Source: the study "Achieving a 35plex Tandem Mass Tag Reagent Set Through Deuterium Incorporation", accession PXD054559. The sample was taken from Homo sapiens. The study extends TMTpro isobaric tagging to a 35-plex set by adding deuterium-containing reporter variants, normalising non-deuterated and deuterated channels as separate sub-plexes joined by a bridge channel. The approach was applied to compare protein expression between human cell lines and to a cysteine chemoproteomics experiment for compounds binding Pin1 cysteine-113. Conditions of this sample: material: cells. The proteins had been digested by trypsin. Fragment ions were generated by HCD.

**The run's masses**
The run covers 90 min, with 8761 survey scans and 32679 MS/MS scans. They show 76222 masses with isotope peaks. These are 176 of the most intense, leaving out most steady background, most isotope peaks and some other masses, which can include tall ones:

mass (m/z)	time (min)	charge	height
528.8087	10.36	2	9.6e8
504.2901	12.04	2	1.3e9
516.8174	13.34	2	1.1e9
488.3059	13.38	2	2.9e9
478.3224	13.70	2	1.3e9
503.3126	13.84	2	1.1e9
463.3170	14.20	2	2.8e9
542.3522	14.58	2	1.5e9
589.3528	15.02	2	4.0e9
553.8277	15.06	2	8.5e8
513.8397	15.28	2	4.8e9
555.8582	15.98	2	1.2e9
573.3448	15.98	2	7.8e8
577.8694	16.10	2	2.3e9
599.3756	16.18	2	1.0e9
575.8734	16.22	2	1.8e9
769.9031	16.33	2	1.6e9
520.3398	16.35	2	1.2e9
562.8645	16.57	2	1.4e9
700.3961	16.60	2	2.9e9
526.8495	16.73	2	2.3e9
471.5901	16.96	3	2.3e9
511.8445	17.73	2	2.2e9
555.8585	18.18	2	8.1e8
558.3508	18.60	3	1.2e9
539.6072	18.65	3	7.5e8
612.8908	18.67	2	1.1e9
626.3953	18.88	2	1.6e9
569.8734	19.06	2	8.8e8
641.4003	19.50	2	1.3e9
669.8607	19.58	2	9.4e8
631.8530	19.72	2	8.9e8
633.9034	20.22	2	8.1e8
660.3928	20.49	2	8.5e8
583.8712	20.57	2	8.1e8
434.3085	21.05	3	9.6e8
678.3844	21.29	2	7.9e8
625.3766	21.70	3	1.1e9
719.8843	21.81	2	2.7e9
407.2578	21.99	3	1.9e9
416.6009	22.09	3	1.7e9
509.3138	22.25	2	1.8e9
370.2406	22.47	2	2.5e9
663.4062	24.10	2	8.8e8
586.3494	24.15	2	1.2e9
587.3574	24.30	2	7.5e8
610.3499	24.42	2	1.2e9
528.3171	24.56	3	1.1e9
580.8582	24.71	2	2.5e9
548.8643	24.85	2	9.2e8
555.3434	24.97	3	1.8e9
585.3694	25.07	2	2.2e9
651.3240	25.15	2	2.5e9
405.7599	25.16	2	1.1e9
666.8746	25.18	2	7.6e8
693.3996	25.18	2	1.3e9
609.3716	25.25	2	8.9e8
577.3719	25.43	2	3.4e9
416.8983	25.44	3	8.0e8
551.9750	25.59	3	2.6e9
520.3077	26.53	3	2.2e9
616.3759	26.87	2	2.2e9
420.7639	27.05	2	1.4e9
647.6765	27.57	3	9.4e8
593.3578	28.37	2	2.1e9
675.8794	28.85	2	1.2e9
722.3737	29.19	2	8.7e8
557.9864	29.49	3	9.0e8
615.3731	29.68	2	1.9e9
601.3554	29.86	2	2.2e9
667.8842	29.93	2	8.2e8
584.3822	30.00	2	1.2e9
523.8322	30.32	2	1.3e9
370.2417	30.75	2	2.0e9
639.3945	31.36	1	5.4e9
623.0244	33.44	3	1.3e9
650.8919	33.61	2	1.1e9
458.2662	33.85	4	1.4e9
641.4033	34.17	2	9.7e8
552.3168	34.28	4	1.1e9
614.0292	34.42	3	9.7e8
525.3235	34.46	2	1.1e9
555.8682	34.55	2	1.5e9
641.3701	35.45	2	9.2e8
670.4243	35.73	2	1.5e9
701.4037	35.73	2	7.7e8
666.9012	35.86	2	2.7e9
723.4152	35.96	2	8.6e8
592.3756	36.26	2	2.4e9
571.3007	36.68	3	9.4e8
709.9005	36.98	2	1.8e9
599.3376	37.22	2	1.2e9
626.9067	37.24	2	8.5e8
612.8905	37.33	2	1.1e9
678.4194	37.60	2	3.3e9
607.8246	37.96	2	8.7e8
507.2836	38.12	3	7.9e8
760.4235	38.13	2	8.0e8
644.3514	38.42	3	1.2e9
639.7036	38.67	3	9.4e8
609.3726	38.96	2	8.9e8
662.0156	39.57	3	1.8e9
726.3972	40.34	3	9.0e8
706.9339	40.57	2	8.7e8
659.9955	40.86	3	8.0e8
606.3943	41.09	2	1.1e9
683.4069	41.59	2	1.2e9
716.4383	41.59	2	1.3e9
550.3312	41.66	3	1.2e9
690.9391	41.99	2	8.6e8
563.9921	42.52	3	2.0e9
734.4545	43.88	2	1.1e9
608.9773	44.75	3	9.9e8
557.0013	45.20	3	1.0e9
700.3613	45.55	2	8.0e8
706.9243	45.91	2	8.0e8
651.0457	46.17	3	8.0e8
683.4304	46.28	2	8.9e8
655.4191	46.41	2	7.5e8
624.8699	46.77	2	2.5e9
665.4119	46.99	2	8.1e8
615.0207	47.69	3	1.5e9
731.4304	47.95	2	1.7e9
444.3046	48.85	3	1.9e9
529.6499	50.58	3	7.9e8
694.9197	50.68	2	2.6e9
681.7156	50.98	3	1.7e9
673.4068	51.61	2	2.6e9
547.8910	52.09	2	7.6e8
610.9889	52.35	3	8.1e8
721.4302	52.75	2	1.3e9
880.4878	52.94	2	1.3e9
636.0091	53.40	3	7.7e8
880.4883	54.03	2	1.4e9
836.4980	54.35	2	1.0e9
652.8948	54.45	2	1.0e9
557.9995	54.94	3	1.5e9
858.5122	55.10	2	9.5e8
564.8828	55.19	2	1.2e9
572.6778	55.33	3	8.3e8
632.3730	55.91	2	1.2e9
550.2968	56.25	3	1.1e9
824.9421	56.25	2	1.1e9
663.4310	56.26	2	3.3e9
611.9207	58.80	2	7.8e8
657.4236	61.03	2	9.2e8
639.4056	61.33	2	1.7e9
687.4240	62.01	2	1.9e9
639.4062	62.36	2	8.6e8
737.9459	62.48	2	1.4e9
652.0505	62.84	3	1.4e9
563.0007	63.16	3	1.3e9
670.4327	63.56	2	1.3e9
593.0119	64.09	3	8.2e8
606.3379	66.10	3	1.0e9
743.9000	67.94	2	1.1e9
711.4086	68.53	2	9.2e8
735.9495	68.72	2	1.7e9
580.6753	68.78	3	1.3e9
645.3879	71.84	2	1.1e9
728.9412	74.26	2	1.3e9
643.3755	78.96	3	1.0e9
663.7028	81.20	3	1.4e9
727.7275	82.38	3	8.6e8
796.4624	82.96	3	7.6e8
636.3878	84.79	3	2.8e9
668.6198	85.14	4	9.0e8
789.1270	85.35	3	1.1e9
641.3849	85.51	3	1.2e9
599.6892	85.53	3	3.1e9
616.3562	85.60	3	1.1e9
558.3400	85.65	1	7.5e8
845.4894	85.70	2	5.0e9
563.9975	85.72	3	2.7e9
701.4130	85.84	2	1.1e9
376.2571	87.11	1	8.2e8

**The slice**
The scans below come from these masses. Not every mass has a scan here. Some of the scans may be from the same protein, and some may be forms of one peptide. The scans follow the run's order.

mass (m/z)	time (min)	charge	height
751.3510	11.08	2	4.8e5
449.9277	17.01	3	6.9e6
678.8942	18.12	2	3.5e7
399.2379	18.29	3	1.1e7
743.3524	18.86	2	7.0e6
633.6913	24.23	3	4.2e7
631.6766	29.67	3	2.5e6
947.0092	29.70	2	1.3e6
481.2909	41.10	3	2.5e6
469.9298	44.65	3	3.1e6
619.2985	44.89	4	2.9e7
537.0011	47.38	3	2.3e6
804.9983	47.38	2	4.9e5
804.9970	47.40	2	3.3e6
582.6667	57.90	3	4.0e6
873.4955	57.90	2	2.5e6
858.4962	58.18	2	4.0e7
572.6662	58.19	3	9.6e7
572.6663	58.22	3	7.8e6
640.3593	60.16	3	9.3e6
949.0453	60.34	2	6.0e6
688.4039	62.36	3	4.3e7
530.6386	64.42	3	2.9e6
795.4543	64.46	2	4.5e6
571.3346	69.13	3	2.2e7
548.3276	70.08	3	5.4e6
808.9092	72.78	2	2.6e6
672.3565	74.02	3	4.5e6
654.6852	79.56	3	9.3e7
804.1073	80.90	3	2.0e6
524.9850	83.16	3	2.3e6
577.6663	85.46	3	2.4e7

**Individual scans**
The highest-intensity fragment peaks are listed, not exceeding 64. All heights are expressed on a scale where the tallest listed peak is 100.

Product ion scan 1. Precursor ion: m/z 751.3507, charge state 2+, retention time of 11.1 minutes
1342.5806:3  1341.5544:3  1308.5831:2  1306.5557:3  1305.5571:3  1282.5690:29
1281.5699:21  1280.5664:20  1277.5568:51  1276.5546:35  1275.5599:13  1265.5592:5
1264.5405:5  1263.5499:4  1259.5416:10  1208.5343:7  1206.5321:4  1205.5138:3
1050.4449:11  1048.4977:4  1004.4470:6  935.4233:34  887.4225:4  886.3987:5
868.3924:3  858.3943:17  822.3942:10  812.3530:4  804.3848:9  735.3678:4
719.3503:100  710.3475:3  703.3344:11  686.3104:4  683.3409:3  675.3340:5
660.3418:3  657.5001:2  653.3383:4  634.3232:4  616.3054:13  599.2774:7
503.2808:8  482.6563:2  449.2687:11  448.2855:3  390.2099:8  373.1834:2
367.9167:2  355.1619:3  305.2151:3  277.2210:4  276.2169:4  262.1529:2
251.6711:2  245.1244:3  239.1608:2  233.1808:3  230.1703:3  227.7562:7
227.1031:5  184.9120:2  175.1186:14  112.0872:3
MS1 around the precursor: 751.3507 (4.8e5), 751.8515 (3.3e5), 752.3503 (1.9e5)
Marked peaks:
prec-CH4SO 2+	719.35
y8	935.42
y1	175.12
y5	616.31
y6	703.33
y9	1050.44
b5-CH4SO	822.39
y7	804.38
y3	390.21
b2-CH4SO	503.28
y5-NH3	599.28
b5	886.40
y6-NH3	686.31
b3-CH4SO	634.32
b7-CH4SO	1048.50
b4-CH4SO	735.37
y2-NH3	245.12
internal-PEQ	355.16
b5-H2O	868.39
imm R-NH3	112.09
intact tag	305.22
y3-NH3	373.18
y2	262.15
Sequence: (tmtpro)-M(ox)DMTSPEQSR [high]
From: Chromosome alignment-maintaining phosphoprotein 1 (CHAMP1, Q96JM3)

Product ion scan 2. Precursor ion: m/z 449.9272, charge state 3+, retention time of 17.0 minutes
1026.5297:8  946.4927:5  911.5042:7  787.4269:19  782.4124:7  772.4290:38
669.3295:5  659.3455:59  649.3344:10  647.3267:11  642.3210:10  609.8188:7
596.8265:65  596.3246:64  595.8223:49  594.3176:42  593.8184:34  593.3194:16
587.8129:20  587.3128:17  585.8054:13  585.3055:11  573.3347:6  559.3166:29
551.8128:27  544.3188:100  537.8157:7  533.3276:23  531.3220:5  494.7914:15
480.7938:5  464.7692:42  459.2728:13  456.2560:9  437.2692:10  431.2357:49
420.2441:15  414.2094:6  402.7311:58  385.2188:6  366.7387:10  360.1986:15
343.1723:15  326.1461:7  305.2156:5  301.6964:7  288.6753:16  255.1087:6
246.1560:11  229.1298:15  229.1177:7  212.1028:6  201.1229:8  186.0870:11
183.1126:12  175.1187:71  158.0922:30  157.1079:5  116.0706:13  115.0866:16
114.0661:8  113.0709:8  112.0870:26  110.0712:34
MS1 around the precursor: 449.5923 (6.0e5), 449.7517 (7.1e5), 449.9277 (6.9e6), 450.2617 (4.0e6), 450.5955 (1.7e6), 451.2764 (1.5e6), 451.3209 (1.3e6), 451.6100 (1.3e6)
Marked peaks:
y5	544.32
y1	175.12
y6	659.35
b4 2+	402.73
y4	431.24
y8 2+	464.77
y7	772.43
y1-NH3	158.09
b2-NH3	559.32
b7 2+	551.81
imm R-NH3	112.09
b4-NH3	787.43
b2 2+	288.68
y3-NH3	343.17
b1	420.24
y2-NH3	229.13
b6 2+	494.79
y3	360.20
b5 2+	459.27
internal-AN	186.09
y2	246.16
y6-NH3	642.32
y8-NH3 2+	456.26
internal-ID-CO	201.12
internal-ID	229.12
y8-NH3	911.50
internal-RID	385.22
y4-NH3	414.21
intact tag	305.22
y1-H2O	157.11
Sequence: (tmtpro)-DRIDIANAR [high]
From: Synaptosomal-associated protein 23 (SNAP23, O00161)

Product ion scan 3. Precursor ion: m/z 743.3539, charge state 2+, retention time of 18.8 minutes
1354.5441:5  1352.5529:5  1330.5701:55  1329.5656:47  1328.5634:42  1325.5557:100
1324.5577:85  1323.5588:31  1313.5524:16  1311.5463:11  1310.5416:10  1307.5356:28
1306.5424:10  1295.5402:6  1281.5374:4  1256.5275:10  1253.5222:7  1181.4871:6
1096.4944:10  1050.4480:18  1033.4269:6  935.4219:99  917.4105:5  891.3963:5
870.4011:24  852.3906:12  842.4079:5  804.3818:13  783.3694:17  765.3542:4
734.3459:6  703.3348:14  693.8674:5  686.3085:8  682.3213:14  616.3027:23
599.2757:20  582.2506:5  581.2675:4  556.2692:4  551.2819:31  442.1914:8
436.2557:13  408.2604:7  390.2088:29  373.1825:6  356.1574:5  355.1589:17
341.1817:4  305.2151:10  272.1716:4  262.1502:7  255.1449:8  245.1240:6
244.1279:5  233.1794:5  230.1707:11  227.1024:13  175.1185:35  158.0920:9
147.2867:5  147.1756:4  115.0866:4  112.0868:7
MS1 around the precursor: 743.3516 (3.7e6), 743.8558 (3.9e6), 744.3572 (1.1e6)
Compared with scan 1, this peptide measures about 15.99 Da lighter. The peaks in common include scan 1's y1, y2, y3, y5, y6, y7, y8 and y9. Moved by the same mass: that scan's b5 to 870.40.
Marked peaks:
y8	935.42
y1	175.12
b2	551.28
y3	390.21
b5	870.40
y5	616.30
y5-NH3	599.28
y9	1050.45
b4	783.37
internal-PEQ	355.16
b3	682.32
y6	703.33
b1	436.26
y7	804.38
internal-PE	227.10
b5-H2O	852.39
b7	1096.49
intact tag	305.22
y1-NH3	158.09
y6-NH3	686.31
internal-SPEQ	442.19
imm R-NH3	112.09
a1	408.26
y2	262.15
y3-NH3	373.18
prec-H2O 2+	734.35
y9-NH3	1033.43
y2-NH3	245.12
y8-H2O	917.41
a5	842.41
b4-H2O	765.35
Sequence: (tmtpro)-MDMTSPEQSR [high]
From: Chromosome alignment-maintaining phosphoprotein 1 (CHAMP1, Q96JM3)

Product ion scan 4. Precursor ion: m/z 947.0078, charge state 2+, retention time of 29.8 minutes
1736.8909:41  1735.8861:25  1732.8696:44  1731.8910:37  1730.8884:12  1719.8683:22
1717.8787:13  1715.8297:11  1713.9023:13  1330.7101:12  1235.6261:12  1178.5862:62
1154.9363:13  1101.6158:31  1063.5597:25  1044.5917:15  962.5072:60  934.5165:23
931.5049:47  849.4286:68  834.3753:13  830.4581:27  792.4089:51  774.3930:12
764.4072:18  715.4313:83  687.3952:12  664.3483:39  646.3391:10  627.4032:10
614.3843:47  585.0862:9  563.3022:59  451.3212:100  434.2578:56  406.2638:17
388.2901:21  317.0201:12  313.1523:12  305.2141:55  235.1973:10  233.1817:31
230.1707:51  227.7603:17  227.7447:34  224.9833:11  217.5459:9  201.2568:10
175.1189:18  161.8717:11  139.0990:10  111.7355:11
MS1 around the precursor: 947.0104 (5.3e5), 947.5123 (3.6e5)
Marked peaks:
y1	451.32
y3	715.43
b5	849.43
b8	1178.59
b6	962.51
b2	563.30
b1	434.26
intact tag	305.21
b4	792.41
y5	931.50
y2	614.38
b3	664.35
y7	1101.62
y4	830.46
b7	1063.56
a6	934.52
a4	764.41
a1	406.26
y6	1044.59
b4-H2O	774.39
y9	1330.71
b3-H2O	646.34
Sequence: (tmtpro)-EETQGITDTYK(tmtpro) [high]
From: Acetyl-coenzyme A transporter 1 (SLC33A1, O00400)

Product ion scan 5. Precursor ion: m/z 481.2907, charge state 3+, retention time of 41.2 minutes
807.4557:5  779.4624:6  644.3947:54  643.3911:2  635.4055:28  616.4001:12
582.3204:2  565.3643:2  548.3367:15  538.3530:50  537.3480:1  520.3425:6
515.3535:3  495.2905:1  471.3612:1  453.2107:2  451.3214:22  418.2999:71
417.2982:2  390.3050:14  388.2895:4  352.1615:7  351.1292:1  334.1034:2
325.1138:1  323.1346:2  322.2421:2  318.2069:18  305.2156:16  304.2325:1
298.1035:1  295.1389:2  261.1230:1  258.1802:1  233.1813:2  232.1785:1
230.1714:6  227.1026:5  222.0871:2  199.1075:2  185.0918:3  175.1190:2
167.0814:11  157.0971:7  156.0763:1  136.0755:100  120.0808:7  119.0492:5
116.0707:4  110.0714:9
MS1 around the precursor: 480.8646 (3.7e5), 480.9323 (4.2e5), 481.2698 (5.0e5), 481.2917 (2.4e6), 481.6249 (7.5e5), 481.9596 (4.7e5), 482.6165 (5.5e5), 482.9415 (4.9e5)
Marked peaks:
imm Y	136.08
b1	418.30
b3	644.39
y2	538.35
y3	635.41
y1	451.32
y3 2+	318.21
intact tag	305.22
a1	390.31
a3	616.40
internal-PS-H2O	167.08
internal-PS-CO	157.10
a4	779.46
y2-H2O	520.34
internal-PE	227.10
b4	807.46
internal-PS	185.09
b2	515.35
internal-PE-CO	199.11
internal-YP	261.12
Sequence: (tmtpro)-LPEYPSK(tmtpro) [high]
From: E3 ubiquitin-protein ligase HACE1 (HACE1, Q8IYU2)

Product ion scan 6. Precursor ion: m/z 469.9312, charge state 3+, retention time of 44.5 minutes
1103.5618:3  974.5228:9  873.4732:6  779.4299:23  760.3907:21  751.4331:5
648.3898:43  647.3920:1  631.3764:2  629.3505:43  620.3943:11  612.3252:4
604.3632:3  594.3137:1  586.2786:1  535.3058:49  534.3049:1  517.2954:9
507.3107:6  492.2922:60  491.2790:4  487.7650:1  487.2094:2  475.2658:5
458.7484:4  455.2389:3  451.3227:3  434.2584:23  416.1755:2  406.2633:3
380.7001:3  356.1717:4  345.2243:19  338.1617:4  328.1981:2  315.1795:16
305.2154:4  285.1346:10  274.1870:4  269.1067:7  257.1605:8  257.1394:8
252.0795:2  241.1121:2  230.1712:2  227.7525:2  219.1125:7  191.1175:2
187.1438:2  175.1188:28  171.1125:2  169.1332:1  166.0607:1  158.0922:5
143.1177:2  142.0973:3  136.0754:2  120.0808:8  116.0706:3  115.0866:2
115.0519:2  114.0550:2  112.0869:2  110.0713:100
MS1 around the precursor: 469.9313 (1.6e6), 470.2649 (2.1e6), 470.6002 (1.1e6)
Marked peaks:
imm H	110.07
y4	492.29
b2	535.31
b3	648.39
y5	629.35
y1	175.12
b1	434.26
b4	779.43
y6	760.39
y3	345.22
y5 2+	315.18
a3	620.39
internal-HF	285.13
b2-H2O	517.30
y8	974.52
y2-NH3	257.16
internal-HF-CO	257.14
imm F	120.08
internal-MH	269.11
internal-FA	219.11
a2	507.31
y7	873.47
y4-NH3	475.27
y1-NH3	158.09
a4	751.43
b5 2+	458.75
y2	274.19
internal-HFA	356.17
y5-NH3	612.33
intact tag	305.22
a1	406.26
internal-HFAV	455.24
y6 2+	380.70
y3-NH3	328.20
internal-AV-CO	143.12
internal-MH-CO	241.11
internal-MHF	416.18
internal-MHFA	487.21
internal-AV	171.11
internal-FA-CO	191.12
imm R-NH3	112.09
y8 2+	487.77
Sequence: (tmtpro)-ETLMHFAVR [high]
From: A-kinase anchor protein 13 (AKAP13, Q12802)

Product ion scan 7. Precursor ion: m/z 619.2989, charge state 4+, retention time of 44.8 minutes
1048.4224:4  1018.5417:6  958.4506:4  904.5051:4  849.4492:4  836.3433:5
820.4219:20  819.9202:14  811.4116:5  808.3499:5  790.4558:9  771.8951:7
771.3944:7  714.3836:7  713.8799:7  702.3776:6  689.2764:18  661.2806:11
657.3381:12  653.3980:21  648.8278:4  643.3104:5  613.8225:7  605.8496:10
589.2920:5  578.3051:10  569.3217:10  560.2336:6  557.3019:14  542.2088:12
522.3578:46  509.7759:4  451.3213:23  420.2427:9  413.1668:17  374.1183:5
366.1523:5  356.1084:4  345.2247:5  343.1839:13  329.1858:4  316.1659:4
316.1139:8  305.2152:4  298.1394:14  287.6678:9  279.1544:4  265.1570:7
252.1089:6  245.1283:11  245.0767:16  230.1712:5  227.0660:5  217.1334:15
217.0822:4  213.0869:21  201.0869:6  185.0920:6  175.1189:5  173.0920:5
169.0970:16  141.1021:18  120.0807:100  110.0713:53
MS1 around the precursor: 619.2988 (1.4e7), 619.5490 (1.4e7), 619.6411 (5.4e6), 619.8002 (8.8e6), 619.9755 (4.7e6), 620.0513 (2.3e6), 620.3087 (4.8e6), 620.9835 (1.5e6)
Marked peaks:
imm F	120.08
imm H	110.07
y2	522.36
y1	451.32
internal-PD	213.09
y3	653.40
y12 2+ isotope	820.42
b6	689.28
internal-PA-CO	141.10
internal-PAED	413.17
internal-ED	245.08
internal-PA	169.10
a2	217.13
y12 2+	819.92
internal-PAE	298.14
internal-PAEDE	542.21
y9 2+	657.34
b2	245.13
a6	661.28
y7 2+	578.31
y4	790.46
internal-AED	316.11
y11 2+ isotope	771.90
y8 2+	613.82
y10 2+ isotope	714.38
y10 2+	713.88
y11 2+	771.39
internal-AE	201.09
internal-HN	252.11
b5	560.23
y6	1018.54
internal-PD-CO	185.09
internal-AE-CO	173.09
y12-NH3 2+	811.41
internal-EDE	374.12
internal-ED-H2O	227.07
internal-HNN	366.15
a7	808.35
b7	836.34
y6 2+	509.78
y5	904.51
intact tag	305.22
b9	1048.42
b3	316.17
y9-NH3 2+	648.83
internal-EDE-H2O	356.11
internal-ED-CO	217.08
Sequence: FPAEDEFPDLSAHNNHMAK(tmtpro) [high]
From: Creatine kinase B-type (CKB, P12277)

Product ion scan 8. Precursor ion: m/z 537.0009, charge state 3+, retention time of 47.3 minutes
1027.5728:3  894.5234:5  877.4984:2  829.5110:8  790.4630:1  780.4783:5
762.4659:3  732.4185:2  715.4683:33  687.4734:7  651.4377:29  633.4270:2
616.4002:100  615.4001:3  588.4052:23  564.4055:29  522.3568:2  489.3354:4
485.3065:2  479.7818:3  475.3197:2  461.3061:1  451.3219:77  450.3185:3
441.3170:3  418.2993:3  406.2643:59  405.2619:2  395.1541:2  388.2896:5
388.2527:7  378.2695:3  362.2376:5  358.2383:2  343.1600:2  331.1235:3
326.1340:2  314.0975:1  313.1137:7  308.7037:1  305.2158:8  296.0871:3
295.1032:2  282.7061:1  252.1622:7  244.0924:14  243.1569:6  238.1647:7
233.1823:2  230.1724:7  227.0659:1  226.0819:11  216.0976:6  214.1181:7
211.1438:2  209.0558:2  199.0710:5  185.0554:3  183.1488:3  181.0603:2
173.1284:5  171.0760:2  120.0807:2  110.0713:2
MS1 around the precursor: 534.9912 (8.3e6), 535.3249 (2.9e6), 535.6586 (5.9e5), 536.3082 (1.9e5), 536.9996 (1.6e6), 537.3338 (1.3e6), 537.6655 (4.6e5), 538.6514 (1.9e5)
Marked peaks:
b3	616.40
y1	451.32
b1	406.26
b4	715.47
y2	564.41
y3	651.44
a3	588.41
internal-NE	244.09
internal-NE-H2O	226.08
b5	829.51
intact tag	305.22
internal-VN	214.12
a4	687.47
internal-NES-H2O	313.11
internal-NE-CO	216.10
y5	894.52
y4	780.48
y4-H2O	762.47
a1	378.27
internal-PL-CO	183.15
internal-NES	331.12
b7-H2O	1027.57
internal-PL	211.14
y3-H2O	633.43
internal-VNE	343.16
a2	475.32
y5-NH3	877.50
b2-H2O	485.31
y2 2+	282.71
Sequence: (tmtpro)-TPLVNESLK(tmtpro) [high]
From: Centrosomal protein 43 (CEP43, O95684)

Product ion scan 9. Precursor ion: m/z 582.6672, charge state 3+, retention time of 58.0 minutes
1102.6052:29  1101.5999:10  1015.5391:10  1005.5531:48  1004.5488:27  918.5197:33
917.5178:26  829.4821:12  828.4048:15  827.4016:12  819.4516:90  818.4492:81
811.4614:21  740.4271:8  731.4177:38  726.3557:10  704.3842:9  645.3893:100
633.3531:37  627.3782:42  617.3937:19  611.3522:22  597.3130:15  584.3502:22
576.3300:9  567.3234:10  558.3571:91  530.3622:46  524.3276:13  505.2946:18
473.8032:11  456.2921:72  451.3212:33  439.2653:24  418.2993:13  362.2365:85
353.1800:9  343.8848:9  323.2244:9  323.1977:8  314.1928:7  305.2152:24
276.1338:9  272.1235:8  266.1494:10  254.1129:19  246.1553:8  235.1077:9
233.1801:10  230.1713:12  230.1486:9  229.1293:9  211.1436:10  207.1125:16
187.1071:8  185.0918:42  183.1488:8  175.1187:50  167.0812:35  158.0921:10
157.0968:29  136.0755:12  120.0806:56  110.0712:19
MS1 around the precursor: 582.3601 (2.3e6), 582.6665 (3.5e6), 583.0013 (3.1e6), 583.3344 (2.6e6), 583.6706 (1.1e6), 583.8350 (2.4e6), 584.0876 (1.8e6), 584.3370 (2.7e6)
Marked peaks:
b4	645.39
b3	558.36
b1	362.24
y7	818.45
y4	456.29
imm F	120.08
y1	175.12
a3	530.36
b4-H2O	627.38
internal-SP	185.09
y6	731.42
internal-SP-H2O	167.08
internal-SP-CO	157.10
y9	1004.55
y8	917.52
y4-NH3	439.27
intact tag	305.22
y5	584.35
b6-H2O	811.46
internal-SPS-H2O	254.11
a4	617.39
internal-SF-CO	207.11
y5-NH3	567.32
internal-PL	211.14
y1-NH3	158.09
y10	1101.60
internal-FQ	276.13
internal-SF	235.11
y2-NH3	229.13
y2	246.16
internal-VS	187.11
internal-PL-CO	183.15
internal-SPS	272.12
Sequence: (tmtpro)-GPVSPSVSFQPLAR [high]
From: Mitochondrial antiviral-signaling protein (MAVS, Q7Z434)

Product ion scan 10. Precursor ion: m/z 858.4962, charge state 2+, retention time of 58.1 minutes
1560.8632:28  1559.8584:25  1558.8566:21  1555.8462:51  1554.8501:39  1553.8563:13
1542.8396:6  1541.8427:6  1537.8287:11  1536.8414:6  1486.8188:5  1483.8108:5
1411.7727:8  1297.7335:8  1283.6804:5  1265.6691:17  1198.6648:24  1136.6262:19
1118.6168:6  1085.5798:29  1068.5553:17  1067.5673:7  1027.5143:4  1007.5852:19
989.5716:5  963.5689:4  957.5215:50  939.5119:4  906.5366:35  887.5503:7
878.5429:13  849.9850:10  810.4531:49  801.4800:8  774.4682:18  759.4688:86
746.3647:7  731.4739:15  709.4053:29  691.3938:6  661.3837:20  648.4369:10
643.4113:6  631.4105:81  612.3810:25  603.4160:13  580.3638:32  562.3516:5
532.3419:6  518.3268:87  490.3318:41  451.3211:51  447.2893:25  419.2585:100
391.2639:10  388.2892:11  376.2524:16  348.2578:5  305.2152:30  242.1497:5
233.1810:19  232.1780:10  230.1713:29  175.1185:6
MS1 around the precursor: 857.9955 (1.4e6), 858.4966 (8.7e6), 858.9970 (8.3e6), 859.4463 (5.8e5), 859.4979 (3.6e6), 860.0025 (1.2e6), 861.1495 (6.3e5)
Marked peaks:
b1	419.26
b2	518.33
b4	759.47
b3	631.41
y1	451.32
y5	957.52
y4	810.45
a2	490.33
b5	906.54
y2	580.36
intact tag	305.22
y6	1085.58
y3	709.41
y7	1198.66
b7	1136.63
b6	1007.59
b8	1265.67
y6-NH3	1068.56
a4	731.47
a3	603.42
a5	878.54
a1	391.26
prec-NH3 2+	849.99
y8	1297.73
y6-H2O	1067.57
b7-H2O	1118.62
y3-H2O	691.39
y2-H2O	562.35
internal-LQ	242.15
b6-H2O	989.57
y5-H2O	939.51
Sequence: (tmtpro)-NVLQFTEEK(tmtpro) [high]
From: Chromosome alignment-maintaining phosphoprotein 1 (CHAMP1, Q96JM3)

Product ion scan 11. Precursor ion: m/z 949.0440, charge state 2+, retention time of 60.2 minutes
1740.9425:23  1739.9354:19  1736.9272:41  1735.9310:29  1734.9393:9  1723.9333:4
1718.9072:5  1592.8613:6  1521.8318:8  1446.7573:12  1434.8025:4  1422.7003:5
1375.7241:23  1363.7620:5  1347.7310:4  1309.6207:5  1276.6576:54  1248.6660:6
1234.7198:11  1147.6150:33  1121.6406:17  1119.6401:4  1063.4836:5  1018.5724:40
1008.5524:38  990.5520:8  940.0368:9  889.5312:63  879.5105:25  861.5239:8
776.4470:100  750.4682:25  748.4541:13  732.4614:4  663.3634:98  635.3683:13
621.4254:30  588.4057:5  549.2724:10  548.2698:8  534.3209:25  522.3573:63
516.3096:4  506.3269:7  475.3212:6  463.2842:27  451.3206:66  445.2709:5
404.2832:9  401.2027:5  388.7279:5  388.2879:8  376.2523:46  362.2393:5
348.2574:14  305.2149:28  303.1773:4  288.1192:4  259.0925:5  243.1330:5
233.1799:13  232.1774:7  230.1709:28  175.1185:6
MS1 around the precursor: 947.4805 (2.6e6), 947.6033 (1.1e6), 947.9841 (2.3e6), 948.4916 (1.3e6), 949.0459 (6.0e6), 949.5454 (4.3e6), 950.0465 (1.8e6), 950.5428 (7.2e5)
Marked peaks:
b5	776.45
b4	663.36
y1	451.32
y2	522.36
b6	889.53
b9	1276.66
b1	376.25
b7	1018.57
y6	1008.55
b8	1147.62
y3	621.43
intact tag	305.21
b2	463.28
y5	879.51
y4	750.47
b3	534.32
b10	1375.72
y7	1121.64
a1	348.26
a5	748.45
a4	635.37
b11	1446.76
y8	1234.72
prec-H2O 2+	940.04
y11	1521.83
a3	506.33
a9	1248.67
internal-SAEL	401.20
b2-H2O	445.27
y9	1363.76
internal-EE	259.09
internal-EL	243.13
y10	1434.80
a10	1347.73
internal-SAE	288.12
b3-H2O	516.31
y4-H2O	732.46
Sequence: (tmtpro)-ASAELIEEEVAK(tmtpro) [high]
From: Histidine--tRNA ligase, cytoplasmic (HARS1, P12081)

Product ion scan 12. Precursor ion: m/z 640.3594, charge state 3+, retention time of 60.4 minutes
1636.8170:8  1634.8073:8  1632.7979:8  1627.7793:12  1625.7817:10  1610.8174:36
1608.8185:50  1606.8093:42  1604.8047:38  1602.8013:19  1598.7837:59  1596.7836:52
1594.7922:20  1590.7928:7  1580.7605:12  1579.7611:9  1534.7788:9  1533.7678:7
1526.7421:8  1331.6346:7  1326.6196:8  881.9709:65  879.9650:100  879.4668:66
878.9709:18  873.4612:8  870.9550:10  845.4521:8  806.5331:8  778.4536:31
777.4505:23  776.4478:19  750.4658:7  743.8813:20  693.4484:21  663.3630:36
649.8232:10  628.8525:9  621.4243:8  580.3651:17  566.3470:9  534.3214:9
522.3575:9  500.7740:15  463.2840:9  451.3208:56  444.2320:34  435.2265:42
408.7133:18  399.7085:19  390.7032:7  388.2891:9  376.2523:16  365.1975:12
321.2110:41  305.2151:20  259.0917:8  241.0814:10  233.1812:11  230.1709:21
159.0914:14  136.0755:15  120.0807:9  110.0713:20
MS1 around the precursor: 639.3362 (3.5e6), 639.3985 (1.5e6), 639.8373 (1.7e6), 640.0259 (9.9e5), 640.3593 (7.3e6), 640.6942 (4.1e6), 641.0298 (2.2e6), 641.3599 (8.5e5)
Marked peaks:
y1	451.32
b4	663.36
intact tag	305.22
b5	776.45
b1	376.25
y2	522.36
y8 2+	628.85
b3	534.32
b2	463.28
y3	621.42
y4	750.47
Sequence: (tmtpro)-ASAELIEEEVAK(tmtpro) + a sodium ion in place of a proton (+21.982 Da) (site open) [low]
From: Histidine--tRNA ligase, cytoplasmic (HARS1, P12081), if the peptide is right

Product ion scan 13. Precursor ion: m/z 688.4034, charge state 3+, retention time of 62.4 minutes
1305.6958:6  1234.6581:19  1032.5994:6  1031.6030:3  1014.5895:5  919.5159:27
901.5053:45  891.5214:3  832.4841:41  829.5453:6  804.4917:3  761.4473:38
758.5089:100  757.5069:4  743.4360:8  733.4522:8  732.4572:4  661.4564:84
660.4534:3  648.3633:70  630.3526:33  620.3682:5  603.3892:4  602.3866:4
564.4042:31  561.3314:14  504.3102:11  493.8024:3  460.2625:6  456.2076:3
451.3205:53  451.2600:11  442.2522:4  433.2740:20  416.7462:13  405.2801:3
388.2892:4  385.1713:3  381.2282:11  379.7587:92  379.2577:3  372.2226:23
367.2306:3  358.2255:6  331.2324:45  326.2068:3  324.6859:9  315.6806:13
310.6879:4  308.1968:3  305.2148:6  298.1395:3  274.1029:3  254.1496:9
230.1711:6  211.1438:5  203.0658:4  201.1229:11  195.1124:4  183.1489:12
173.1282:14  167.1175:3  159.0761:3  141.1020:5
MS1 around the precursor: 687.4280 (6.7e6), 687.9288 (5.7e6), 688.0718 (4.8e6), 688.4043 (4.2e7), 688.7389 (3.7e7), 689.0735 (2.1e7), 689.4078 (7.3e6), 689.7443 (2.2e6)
Marked peaks:
y4	758.51
y4 2+	379.76
y3	661.46
b4	648.36
y1	451.32
y3 2+	331.23
b7-H2O	901.51
b6	832.48
b5	761.45
b4-H2O	630.35
y2	564.40
b7	919.52
b1	433.27
b10	1234.66
b3	561.33
internal-SL-CO	173.13
internal-PL-CO	183.15
internal-SL	201.12
b2	504.31
a5	733.45
b5-H2O	743.44
y5	829.55
intact tag	305.21
b8	1032.60
b11	1305.70
a4	620.37
b8-H2O	1014.59
internal-PL	211.14
internal-SD	203.07
internal-PP	195.11
internal-AS	159.08
internal-PPL	308.20
a7	891.52
internal-PP-CO	167.12
y7	1031.60
internal-SDA	274.10
a6	804.49
a1	405.28
Sequence: (tmtpro)-QAGSLASLSDAPPLK(tmtpro) [high]
From: Centrosomal protein 43 (CEP43, O95684)

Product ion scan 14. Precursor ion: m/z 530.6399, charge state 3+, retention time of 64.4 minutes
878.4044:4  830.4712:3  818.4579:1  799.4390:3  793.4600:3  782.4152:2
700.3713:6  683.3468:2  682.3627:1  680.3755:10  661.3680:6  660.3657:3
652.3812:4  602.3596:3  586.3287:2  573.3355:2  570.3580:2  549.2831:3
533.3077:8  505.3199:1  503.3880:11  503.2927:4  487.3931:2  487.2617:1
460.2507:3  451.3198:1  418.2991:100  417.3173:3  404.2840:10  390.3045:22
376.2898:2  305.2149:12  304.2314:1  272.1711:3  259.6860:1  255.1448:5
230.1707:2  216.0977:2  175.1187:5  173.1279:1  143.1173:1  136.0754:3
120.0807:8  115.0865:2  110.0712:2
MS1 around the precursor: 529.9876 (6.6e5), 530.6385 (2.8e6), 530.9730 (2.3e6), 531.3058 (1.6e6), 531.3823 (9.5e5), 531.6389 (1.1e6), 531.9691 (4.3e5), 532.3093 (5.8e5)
Marked peaks:
intact tag	305.21
b1	404.28
b3	661.37
y1	175.12
b5-H2O	799.44
y6	660.37
y8	830.47
y4	460.25
a1	376.29
y5	573.34
Sequence: (tmtpro)-VPC(cam)VGLSIGVER [fairly high]
From: Histidine--tRNA ligase, cytoplasmic (HARS1, P12081) (or a close relative)

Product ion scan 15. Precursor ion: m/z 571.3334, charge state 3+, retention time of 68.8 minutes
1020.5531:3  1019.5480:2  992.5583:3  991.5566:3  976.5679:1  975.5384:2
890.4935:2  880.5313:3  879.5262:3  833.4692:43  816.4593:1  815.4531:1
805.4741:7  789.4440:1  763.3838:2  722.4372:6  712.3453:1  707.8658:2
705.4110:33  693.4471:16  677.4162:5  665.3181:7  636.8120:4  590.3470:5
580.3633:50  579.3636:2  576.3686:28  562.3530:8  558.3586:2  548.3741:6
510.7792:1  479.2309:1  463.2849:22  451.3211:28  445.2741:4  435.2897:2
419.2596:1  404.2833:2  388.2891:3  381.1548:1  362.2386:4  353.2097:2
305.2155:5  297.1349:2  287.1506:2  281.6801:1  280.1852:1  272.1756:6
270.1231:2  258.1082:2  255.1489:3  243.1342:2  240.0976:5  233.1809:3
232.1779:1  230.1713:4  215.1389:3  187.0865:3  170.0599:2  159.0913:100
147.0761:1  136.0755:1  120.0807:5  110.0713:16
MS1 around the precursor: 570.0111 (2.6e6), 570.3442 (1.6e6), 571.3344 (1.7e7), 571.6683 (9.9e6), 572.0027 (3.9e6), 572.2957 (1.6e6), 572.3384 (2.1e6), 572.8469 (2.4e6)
Marked peaks:
imm W	159.09
y2	580.36
b5	833.47
b4	705.41
b3	576.37
y1	451.32
b2	463.28
y3	693.45
y2-H2O	562.35
a5	805.47
a3	548.37
intact tag	305.22
internal-EQ-H2O	240.10
a4	677.42
b2-H2O	445.27
b1	362.24
internal-TL	215.14
a6 isotope	992.56
y4	879.53
a6	991.56
a2	435.29
b3-H2O	558.36
internal-EQ	258.11
internal-LE	243.13
b6	1019.55
y2-H2O 2+	281.68
b5-H2O	815.45
Sequence: (tmtpro)-GTLEQWIEK(tmtpro) [high]
From: Interferon-induced, double-stranded RNA-activated protein kinase (EIF2AK2, P19525)

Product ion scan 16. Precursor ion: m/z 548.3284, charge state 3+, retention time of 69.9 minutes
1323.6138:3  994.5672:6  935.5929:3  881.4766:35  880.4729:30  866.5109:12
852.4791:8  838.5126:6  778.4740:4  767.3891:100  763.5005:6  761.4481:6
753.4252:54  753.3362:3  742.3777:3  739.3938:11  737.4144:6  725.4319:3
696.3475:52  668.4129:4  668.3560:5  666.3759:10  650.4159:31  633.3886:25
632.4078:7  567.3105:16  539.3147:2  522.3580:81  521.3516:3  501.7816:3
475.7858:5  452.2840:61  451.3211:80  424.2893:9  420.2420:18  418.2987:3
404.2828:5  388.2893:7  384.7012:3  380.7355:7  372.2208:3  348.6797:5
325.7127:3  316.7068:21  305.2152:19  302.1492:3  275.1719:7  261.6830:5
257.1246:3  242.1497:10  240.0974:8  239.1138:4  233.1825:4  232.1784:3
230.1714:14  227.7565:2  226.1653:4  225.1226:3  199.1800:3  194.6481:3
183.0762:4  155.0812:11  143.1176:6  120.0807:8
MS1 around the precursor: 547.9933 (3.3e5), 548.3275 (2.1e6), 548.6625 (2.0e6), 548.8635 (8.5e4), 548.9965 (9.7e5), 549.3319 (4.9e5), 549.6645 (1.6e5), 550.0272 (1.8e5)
Marked peaks:
b4	767.39
y2	522.36
y1	451.32
b3	696.35
y3	650.42
b5	880.47
y3-NH3	633.39
intact tag	305.22
b1	420.24
b2	567.31
a4	739.39
internal-IQ	242.15
imm F	120.08
a5	852.48
y3-H2O	632.41
y4	763.50
y2 2+	261.68
a3	668.36
y1 2+	226.17
y3 2+	325.71
a2	539.31
Sequence: (tmtpro)-DFEAIIQAK(tmtpro) [high]
From: E3 ubiquitin-protein ligase RNF8 (RNF8, O76064)

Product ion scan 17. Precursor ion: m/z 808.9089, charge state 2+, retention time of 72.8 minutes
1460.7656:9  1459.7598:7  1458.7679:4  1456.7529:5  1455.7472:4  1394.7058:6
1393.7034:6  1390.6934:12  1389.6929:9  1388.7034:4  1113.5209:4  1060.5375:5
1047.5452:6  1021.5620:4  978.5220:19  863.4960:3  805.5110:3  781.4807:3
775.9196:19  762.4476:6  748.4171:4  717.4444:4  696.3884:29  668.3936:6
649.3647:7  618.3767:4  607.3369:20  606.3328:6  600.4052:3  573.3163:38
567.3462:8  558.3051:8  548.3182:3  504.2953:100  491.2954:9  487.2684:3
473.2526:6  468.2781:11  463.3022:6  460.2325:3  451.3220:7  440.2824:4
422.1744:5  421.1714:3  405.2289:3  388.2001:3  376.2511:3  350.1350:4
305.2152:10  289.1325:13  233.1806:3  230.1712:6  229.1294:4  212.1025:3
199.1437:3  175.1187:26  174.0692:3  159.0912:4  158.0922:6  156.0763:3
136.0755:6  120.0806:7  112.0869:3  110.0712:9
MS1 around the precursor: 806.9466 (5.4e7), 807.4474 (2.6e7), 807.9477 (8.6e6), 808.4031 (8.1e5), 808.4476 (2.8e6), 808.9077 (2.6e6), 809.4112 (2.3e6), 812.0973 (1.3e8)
Marked peaks: -
Sequence: no reliable match

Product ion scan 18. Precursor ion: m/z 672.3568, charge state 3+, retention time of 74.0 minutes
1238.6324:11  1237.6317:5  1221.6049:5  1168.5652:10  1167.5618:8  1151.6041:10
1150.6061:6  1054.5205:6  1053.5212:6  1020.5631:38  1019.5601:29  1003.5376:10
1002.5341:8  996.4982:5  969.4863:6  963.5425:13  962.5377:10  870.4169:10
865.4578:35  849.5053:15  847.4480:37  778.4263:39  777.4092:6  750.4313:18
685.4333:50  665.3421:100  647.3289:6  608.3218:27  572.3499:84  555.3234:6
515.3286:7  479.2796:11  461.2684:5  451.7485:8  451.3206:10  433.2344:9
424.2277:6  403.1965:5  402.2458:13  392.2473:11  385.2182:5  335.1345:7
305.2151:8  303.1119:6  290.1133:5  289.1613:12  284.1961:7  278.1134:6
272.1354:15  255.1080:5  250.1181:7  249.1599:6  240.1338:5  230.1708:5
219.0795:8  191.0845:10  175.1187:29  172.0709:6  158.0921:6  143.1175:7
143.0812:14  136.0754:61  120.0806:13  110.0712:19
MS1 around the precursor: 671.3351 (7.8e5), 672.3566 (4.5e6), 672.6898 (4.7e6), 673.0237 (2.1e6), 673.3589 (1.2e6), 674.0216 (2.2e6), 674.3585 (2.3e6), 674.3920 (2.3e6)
Marked peaks:
b4	665.34
y5	572.35
imm Y	136.08
y6	685.43
b5	778.43
b6-H2O	847.45
b6	865.46
y1	175.12
y9	1019.56
b3	608.32
a5	750.43
y2-NH3	272.14
y3	402.25
y2	289.16
b2	479.28
b1	392.25
y8	962.54
b9 isotope	1168.57
y9-NH3 isotope	1003.54
internal-SM-CO	191.08
y9-NH3	1002.53
intact tag	305.22
internal-SM	219.08
b9	1167.56
y4	515.33
internal-IGL	284.20
internal-GNY	335.13
internal-NY-CO	250.12
internal-NY	278.11
b8 isotope	1054.52
y1-NH3	158.09
b4-H2O	647.33
internal-MGN	303.11
b8	1053.52
internal-GN	172.07
y10	1150.61
y5-NH3	555.32
b2-H2O	461.27
y3-NH3	385.22
b7	996.50
y11	1237.63
Sequence: (tmtpro)-SSEGLSMGNYIGLINR [high]
From: Interferon-induced, double-stranded RNA-activated protein kinase (EIF2AK2, P19525)

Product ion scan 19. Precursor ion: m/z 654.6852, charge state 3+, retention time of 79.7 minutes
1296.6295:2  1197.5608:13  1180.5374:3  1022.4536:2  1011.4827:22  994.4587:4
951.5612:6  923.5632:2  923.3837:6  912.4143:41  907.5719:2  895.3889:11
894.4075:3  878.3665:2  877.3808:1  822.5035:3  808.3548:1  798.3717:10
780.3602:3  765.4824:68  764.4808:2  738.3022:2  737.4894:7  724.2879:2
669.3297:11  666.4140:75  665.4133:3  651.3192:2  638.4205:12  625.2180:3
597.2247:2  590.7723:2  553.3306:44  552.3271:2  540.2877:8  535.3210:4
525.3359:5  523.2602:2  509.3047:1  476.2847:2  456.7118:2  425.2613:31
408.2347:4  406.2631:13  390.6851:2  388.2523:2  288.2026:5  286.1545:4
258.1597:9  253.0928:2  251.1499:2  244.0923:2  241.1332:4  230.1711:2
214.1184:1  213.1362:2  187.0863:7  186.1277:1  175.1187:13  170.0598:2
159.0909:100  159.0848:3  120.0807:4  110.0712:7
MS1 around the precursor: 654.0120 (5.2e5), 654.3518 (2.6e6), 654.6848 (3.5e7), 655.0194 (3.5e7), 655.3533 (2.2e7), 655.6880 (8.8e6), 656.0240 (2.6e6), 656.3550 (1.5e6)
Marked peaks:
imm W	159.09
b3	666.41
b4	765.48
b2	553.33
y7	912.41
y3	425.26
y8	1011.48
y1	175.12
b1	406.26
y9	1197.56
a3	638.42
y7-NH3	895.39
y5	669.33
y6	798.37
internal-VW-CO	258.16
y4	540.29
a4	737.49
imm H	110.07
b5	951.56
a2	525.34
y2	288.20
b2-H2O	535.32
imm F	120.08
y8-NH3	994.46
internal-VW	286.15
y3-NH3	408.23
y6-H2O	780.36
y9-NH3	1180.54
y7-H2O	894.41
a5	923.56
internal-HL	251.15
y10	1296.63
y6-H2O 2+	390.69
y4-NH3	523.26
internal-NE	244.09
y9-NH3 2+	590.77
y3 2+	213.14
y7 2+	456.71
internal-DH	253.09
y5-H2O	651.32
internal-VN	214.12
Sequence: (tmtpro)-TFLVWVNEEDHLR [high]
From: Creatine kinase B-type (CKB, P12277)

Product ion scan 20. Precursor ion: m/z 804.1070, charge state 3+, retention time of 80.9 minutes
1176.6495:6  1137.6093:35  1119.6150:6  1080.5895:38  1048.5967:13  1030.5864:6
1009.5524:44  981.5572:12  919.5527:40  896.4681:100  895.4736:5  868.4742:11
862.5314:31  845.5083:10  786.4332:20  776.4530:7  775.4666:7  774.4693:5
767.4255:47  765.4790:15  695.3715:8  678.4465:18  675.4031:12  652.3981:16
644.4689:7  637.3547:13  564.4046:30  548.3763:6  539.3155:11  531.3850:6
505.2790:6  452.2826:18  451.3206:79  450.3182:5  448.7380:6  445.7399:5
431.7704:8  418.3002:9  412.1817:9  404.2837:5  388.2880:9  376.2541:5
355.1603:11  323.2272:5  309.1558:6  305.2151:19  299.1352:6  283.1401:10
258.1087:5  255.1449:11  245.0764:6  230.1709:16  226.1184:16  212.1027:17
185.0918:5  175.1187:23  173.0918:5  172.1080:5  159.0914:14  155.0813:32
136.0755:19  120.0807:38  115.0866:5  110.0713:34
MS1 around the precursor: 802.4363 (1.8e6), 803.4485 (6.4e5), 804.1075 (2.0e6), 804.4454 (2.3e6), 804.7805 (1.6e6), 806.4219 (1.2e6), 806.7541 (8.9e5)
Marked peaks:
b5	896.47
y1	451.32
b4	767.43
b6	1009.55
y6	919.55
b7	1080.59
imm F	120.08
b8	1137.61
internal-GP	155.08
y5	862.53
y2	564.40
intact tag	305.22
y3	678.45
b1	452.28
internal-GPG	212.10
internal-AGP	226.12
b3	652.40
y4	765.48
y10 2+	637.35
y7	1048.60
a6	981.56
b2	539.32
internal-PGAE	355.16
a5	868.47
internal-AGPG	283.14
y5-NH3	845.51
internal-PGAEG	412.18
y5 2+	431.77
internal-PSN	299.14
y9	1176.65
internal-DE	245.08
y7-H2O	1030.59
internal-GAE	258.11
internal-PS	185.09
Sequence: (tmtpro)-FSLDELAGPGAEGPSNLK(tmtpro) [high]
From: E3 ubiquitin-protein ligase RNF8 (RNF8, O76064)

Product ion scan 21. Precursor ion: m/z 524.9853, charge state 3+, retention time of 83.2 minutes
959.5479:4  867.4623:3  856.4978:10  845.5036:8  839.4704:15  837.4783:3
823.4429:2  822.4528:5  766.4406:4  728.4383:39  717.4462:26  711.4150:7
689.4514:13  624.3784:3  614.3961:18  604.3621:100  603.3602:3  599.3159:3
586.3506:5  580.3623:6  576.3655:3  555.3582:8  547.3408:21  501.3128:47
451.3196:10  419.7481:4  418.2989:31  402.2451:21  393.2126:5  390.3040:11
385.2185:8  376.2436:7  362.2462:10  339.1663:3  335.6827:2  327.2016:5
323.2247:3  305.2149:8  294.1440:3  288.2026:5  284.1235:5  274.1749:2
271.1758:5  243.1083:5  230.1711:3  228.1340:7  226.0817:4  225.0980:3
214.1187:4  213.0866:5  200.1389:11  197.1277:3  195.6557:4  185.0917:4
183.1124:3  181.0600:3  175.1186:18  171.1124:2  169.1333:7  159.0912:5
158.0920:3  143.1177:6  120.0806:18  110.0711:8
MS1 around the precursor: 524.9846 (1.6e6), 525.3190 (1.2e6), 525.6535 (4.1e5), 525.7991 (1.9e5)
Marked peaks:
b3	604.36
y4	501.31
y6	728.44
b1	418.30
b4	717.45
b2	547.34
y3	402.25
y5	614.40
y1	175.12
y7-NH3	839.47
a4	689.45
a1	390.30
internal-NL-CO	200.14
y7	856.50
intact tag	305.21
b5	845.50
y3-NH3	385.22
internal-NL	228.13
y6-NH3	711.42
internal-GL-CO	143.12
y2	288.20
b3-H2O	586.35
y2-NH3	271.18
internal-QN	243.11
internal-NLV	327.20
internal-VN	214.12
b6	959.55
y1-NH3	158.09
a3	576.37
internal-GL	171.11
Sequence: (tmtpro)-IEGLQNLVNLR [high]
From: Protein phosphatase 1 regulatory subunit 7 (PPP1R7, Q15435)

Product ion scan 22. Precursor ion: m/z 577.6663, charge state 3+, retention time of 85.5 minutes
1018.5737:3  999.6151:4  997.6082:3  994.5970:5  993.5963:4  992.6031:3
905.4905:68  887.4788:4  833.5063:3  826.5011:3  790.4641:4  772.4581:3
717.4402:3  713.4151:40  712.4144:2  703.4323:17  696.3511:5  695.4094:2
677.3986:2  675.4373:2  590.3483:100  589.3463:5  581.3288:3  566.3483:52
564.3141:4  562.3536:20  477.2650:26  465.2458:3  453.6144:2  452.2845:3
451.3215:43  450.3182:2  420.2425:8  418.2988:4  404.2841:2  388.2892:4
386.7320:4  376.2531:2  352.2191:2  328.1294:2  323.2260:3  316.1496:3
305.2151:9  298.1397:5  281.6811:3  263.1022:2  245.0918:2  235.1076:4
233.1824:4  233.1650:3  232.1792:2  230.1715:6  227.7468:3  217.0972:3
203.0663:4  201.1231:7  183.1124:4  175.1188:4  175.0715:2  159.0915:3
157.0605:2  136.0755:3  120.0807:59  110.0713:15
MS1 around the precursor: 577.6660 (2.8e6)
Marked peaks:
b3	590.35
b6	905.49
imm F	120.08
y2	566.35
y1	451.32
y3	713.42
b2	477.27
a3	562.35
b4	703.43
intact tag	305.22
b1	420.24
internal-IS	201.12
internal-ISD-H2O	298.14
internal-SD	203.07
internal-IS-H2O	183.11
internal-FD-CO	235.11
b5	790.46
b6-H2O	887.48
y4	826.50
internal-ISD	316.15
b5-H2O	772.46
b7	1018.57
internal-FD	263.10
y3-H2O	695.41
internal-SD-CO	175.07
a4	675.44
Sequence: (tmtpro)-DGIISDIFDK(tmtpro) [high]
From: Interferon-induced, double-stranded RNA-activated protein kinase (EIF2AK2, P19525)

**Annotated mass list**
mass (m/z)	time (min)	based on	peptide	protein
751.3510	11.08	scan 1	(tmtpro)-M(ox)DMTSPEQSR	CHAMP1
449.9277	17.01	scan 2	(tmtpro)-DRIDIANAR	SNAP23
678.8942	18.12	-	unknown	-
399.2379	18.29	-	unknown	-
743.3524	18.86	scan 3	(tmtpro)-MDMTSPEQSR	CHAMP1
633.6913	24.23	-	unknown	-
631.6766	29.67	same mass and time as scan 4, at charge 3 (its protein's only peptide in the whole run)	(tmtpro)-EETQGITDTYK(tmtpro)	SLC33A1 (rests on one peptide)
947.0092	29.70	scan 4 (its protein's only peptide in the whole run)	(tmtpro)-EETQGITDTYK(tmtpro)	SLC33A1 (rests on one peptide)
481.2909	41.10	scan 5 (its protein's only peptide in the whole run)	(tmtpro)-LPEYPSK(tmtpro)	HACE1 (rests on one peptide)
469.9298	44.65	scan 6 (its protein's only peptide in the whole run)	(tmtpro)-ETLMHFAVR	AKAP13 (rests on one peptide)
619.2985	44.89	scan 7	FPAEDEFPDLSAHNNHMAK(tmtpro)	CKB
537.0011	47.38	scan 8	(tmtpro)-TPLVNESLK(tmtpro)	CEP43
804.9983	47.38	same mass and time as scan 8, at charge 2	(tmtpro)-TPLVNESLK(tmtpro)	CEP43
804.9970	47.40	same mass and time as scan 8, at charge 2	(tmtpro)-TPLVNESLK(tmtpro)	CEP43
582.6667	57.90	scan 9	(tmtpro)-GPVSPSVSFQPLAR	MAVS
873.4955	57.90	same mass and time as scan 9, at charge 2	(tmtpro)-GPVSPSVSFQPLAR	MAVS
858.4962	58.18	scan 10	(tmtpro)-NVLQFTEEK(tmtpro)	CHAMP1
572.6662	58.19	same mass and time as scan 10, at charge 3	(tmtpro)-NVLQFTEEK(tmtpro)	CHAMP1
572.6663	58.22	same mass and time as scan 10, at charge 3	(tmtpro)-NVLQFTEEK(tmtpro)	CHAMP1
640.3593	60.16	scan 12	(tmtpro)-ASAELIEEEVAK(tmtpro) with a sodium ion in place of a proton (+21.982 Da) (unlocalised) (only a guess)	HARS1, if the peptide is right
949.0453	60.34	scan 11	(tmtpro)-ASAELIEEEVAK(tmtpro)	HARS1
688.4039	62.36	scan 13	(tmtpro)-QAGSLASLSDAPPLK(tmtpro)	CEP43
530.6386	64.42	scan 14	(tmtpro)-VPC(cam)VGLSIGVER	HARS1 (or a close relative)
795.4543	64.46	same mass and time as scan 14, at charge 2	(tmtpro)-VPC(cam)VGLSIGVER	HARS1 (or a close relative)
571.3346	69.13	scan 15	(tmtpro)-GTLEQWIEK(tmtpro)	EIF2AK2
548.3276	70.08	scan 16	(tmtpro)-DFEAIIQAK(tmtpro)	RNF8
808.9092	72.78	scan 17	unknown	-
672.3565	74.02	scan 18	(tmtpro)-SSEGLSMGNYIGLINR	EIF2AK2
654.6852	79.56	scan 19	(tmtpro)-TFLVWVNEEDHLR	CKB
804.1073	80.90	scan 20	(tmtpro)-FSLDELAGPGAEGPSNLK(tmtpro)	RNF8
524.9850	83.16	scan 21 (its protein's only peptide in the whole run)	(tmtpro)-IEGLQNLVNLR	PPP1R7 (rests on one peptide)
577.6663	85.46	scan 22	(tmtpro)-DGIISDIFDK(tmtpro)	EIF2AK2

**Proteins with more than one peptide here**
- Scans 1, 3 and 10: 2 peptides of Chromosome alignment-maintaining phosphoprotein 1 (CHAMP1, Q96JM3). These scans cover residues 671-689 of its 812 residues.
- Scans 7 and 19: 2 peptides of Creatine kinase B-type (CKB, P12277). These scans cover residues 14-32 and 224-236 of its 381 residues.
- Scans 8 and 13: 2 peptides of Centrosomal protein 43 (CEP43, O95684). These scans cover residues 55-63 and 276-290 of its 399 residues.
- Scans 11 and 14: 2 peptides of Histidine--tRNA ligase, cytoplasmic (HARS1, P12081). These scans cover residues 26-37 and 377-388 of its 509 residues. 1 of the peptides could also come from a close relative. Scan 12 may belong here too.
- Scans 15, 18 and 22: 3 peptides of Interferon-induced, double-stranded RNA-activated protein kinase (EIF2AK2, P19525). These scans cover residues 92-107, 372-380 and 500-509 of its 551 residues.
- Scans 16 and 20: 2 peptides of E3 ubiquitin-protein ligase RNF8 (RNF8, O76064). These scans cover residues 156-173 and 360-368 of its 485 residues.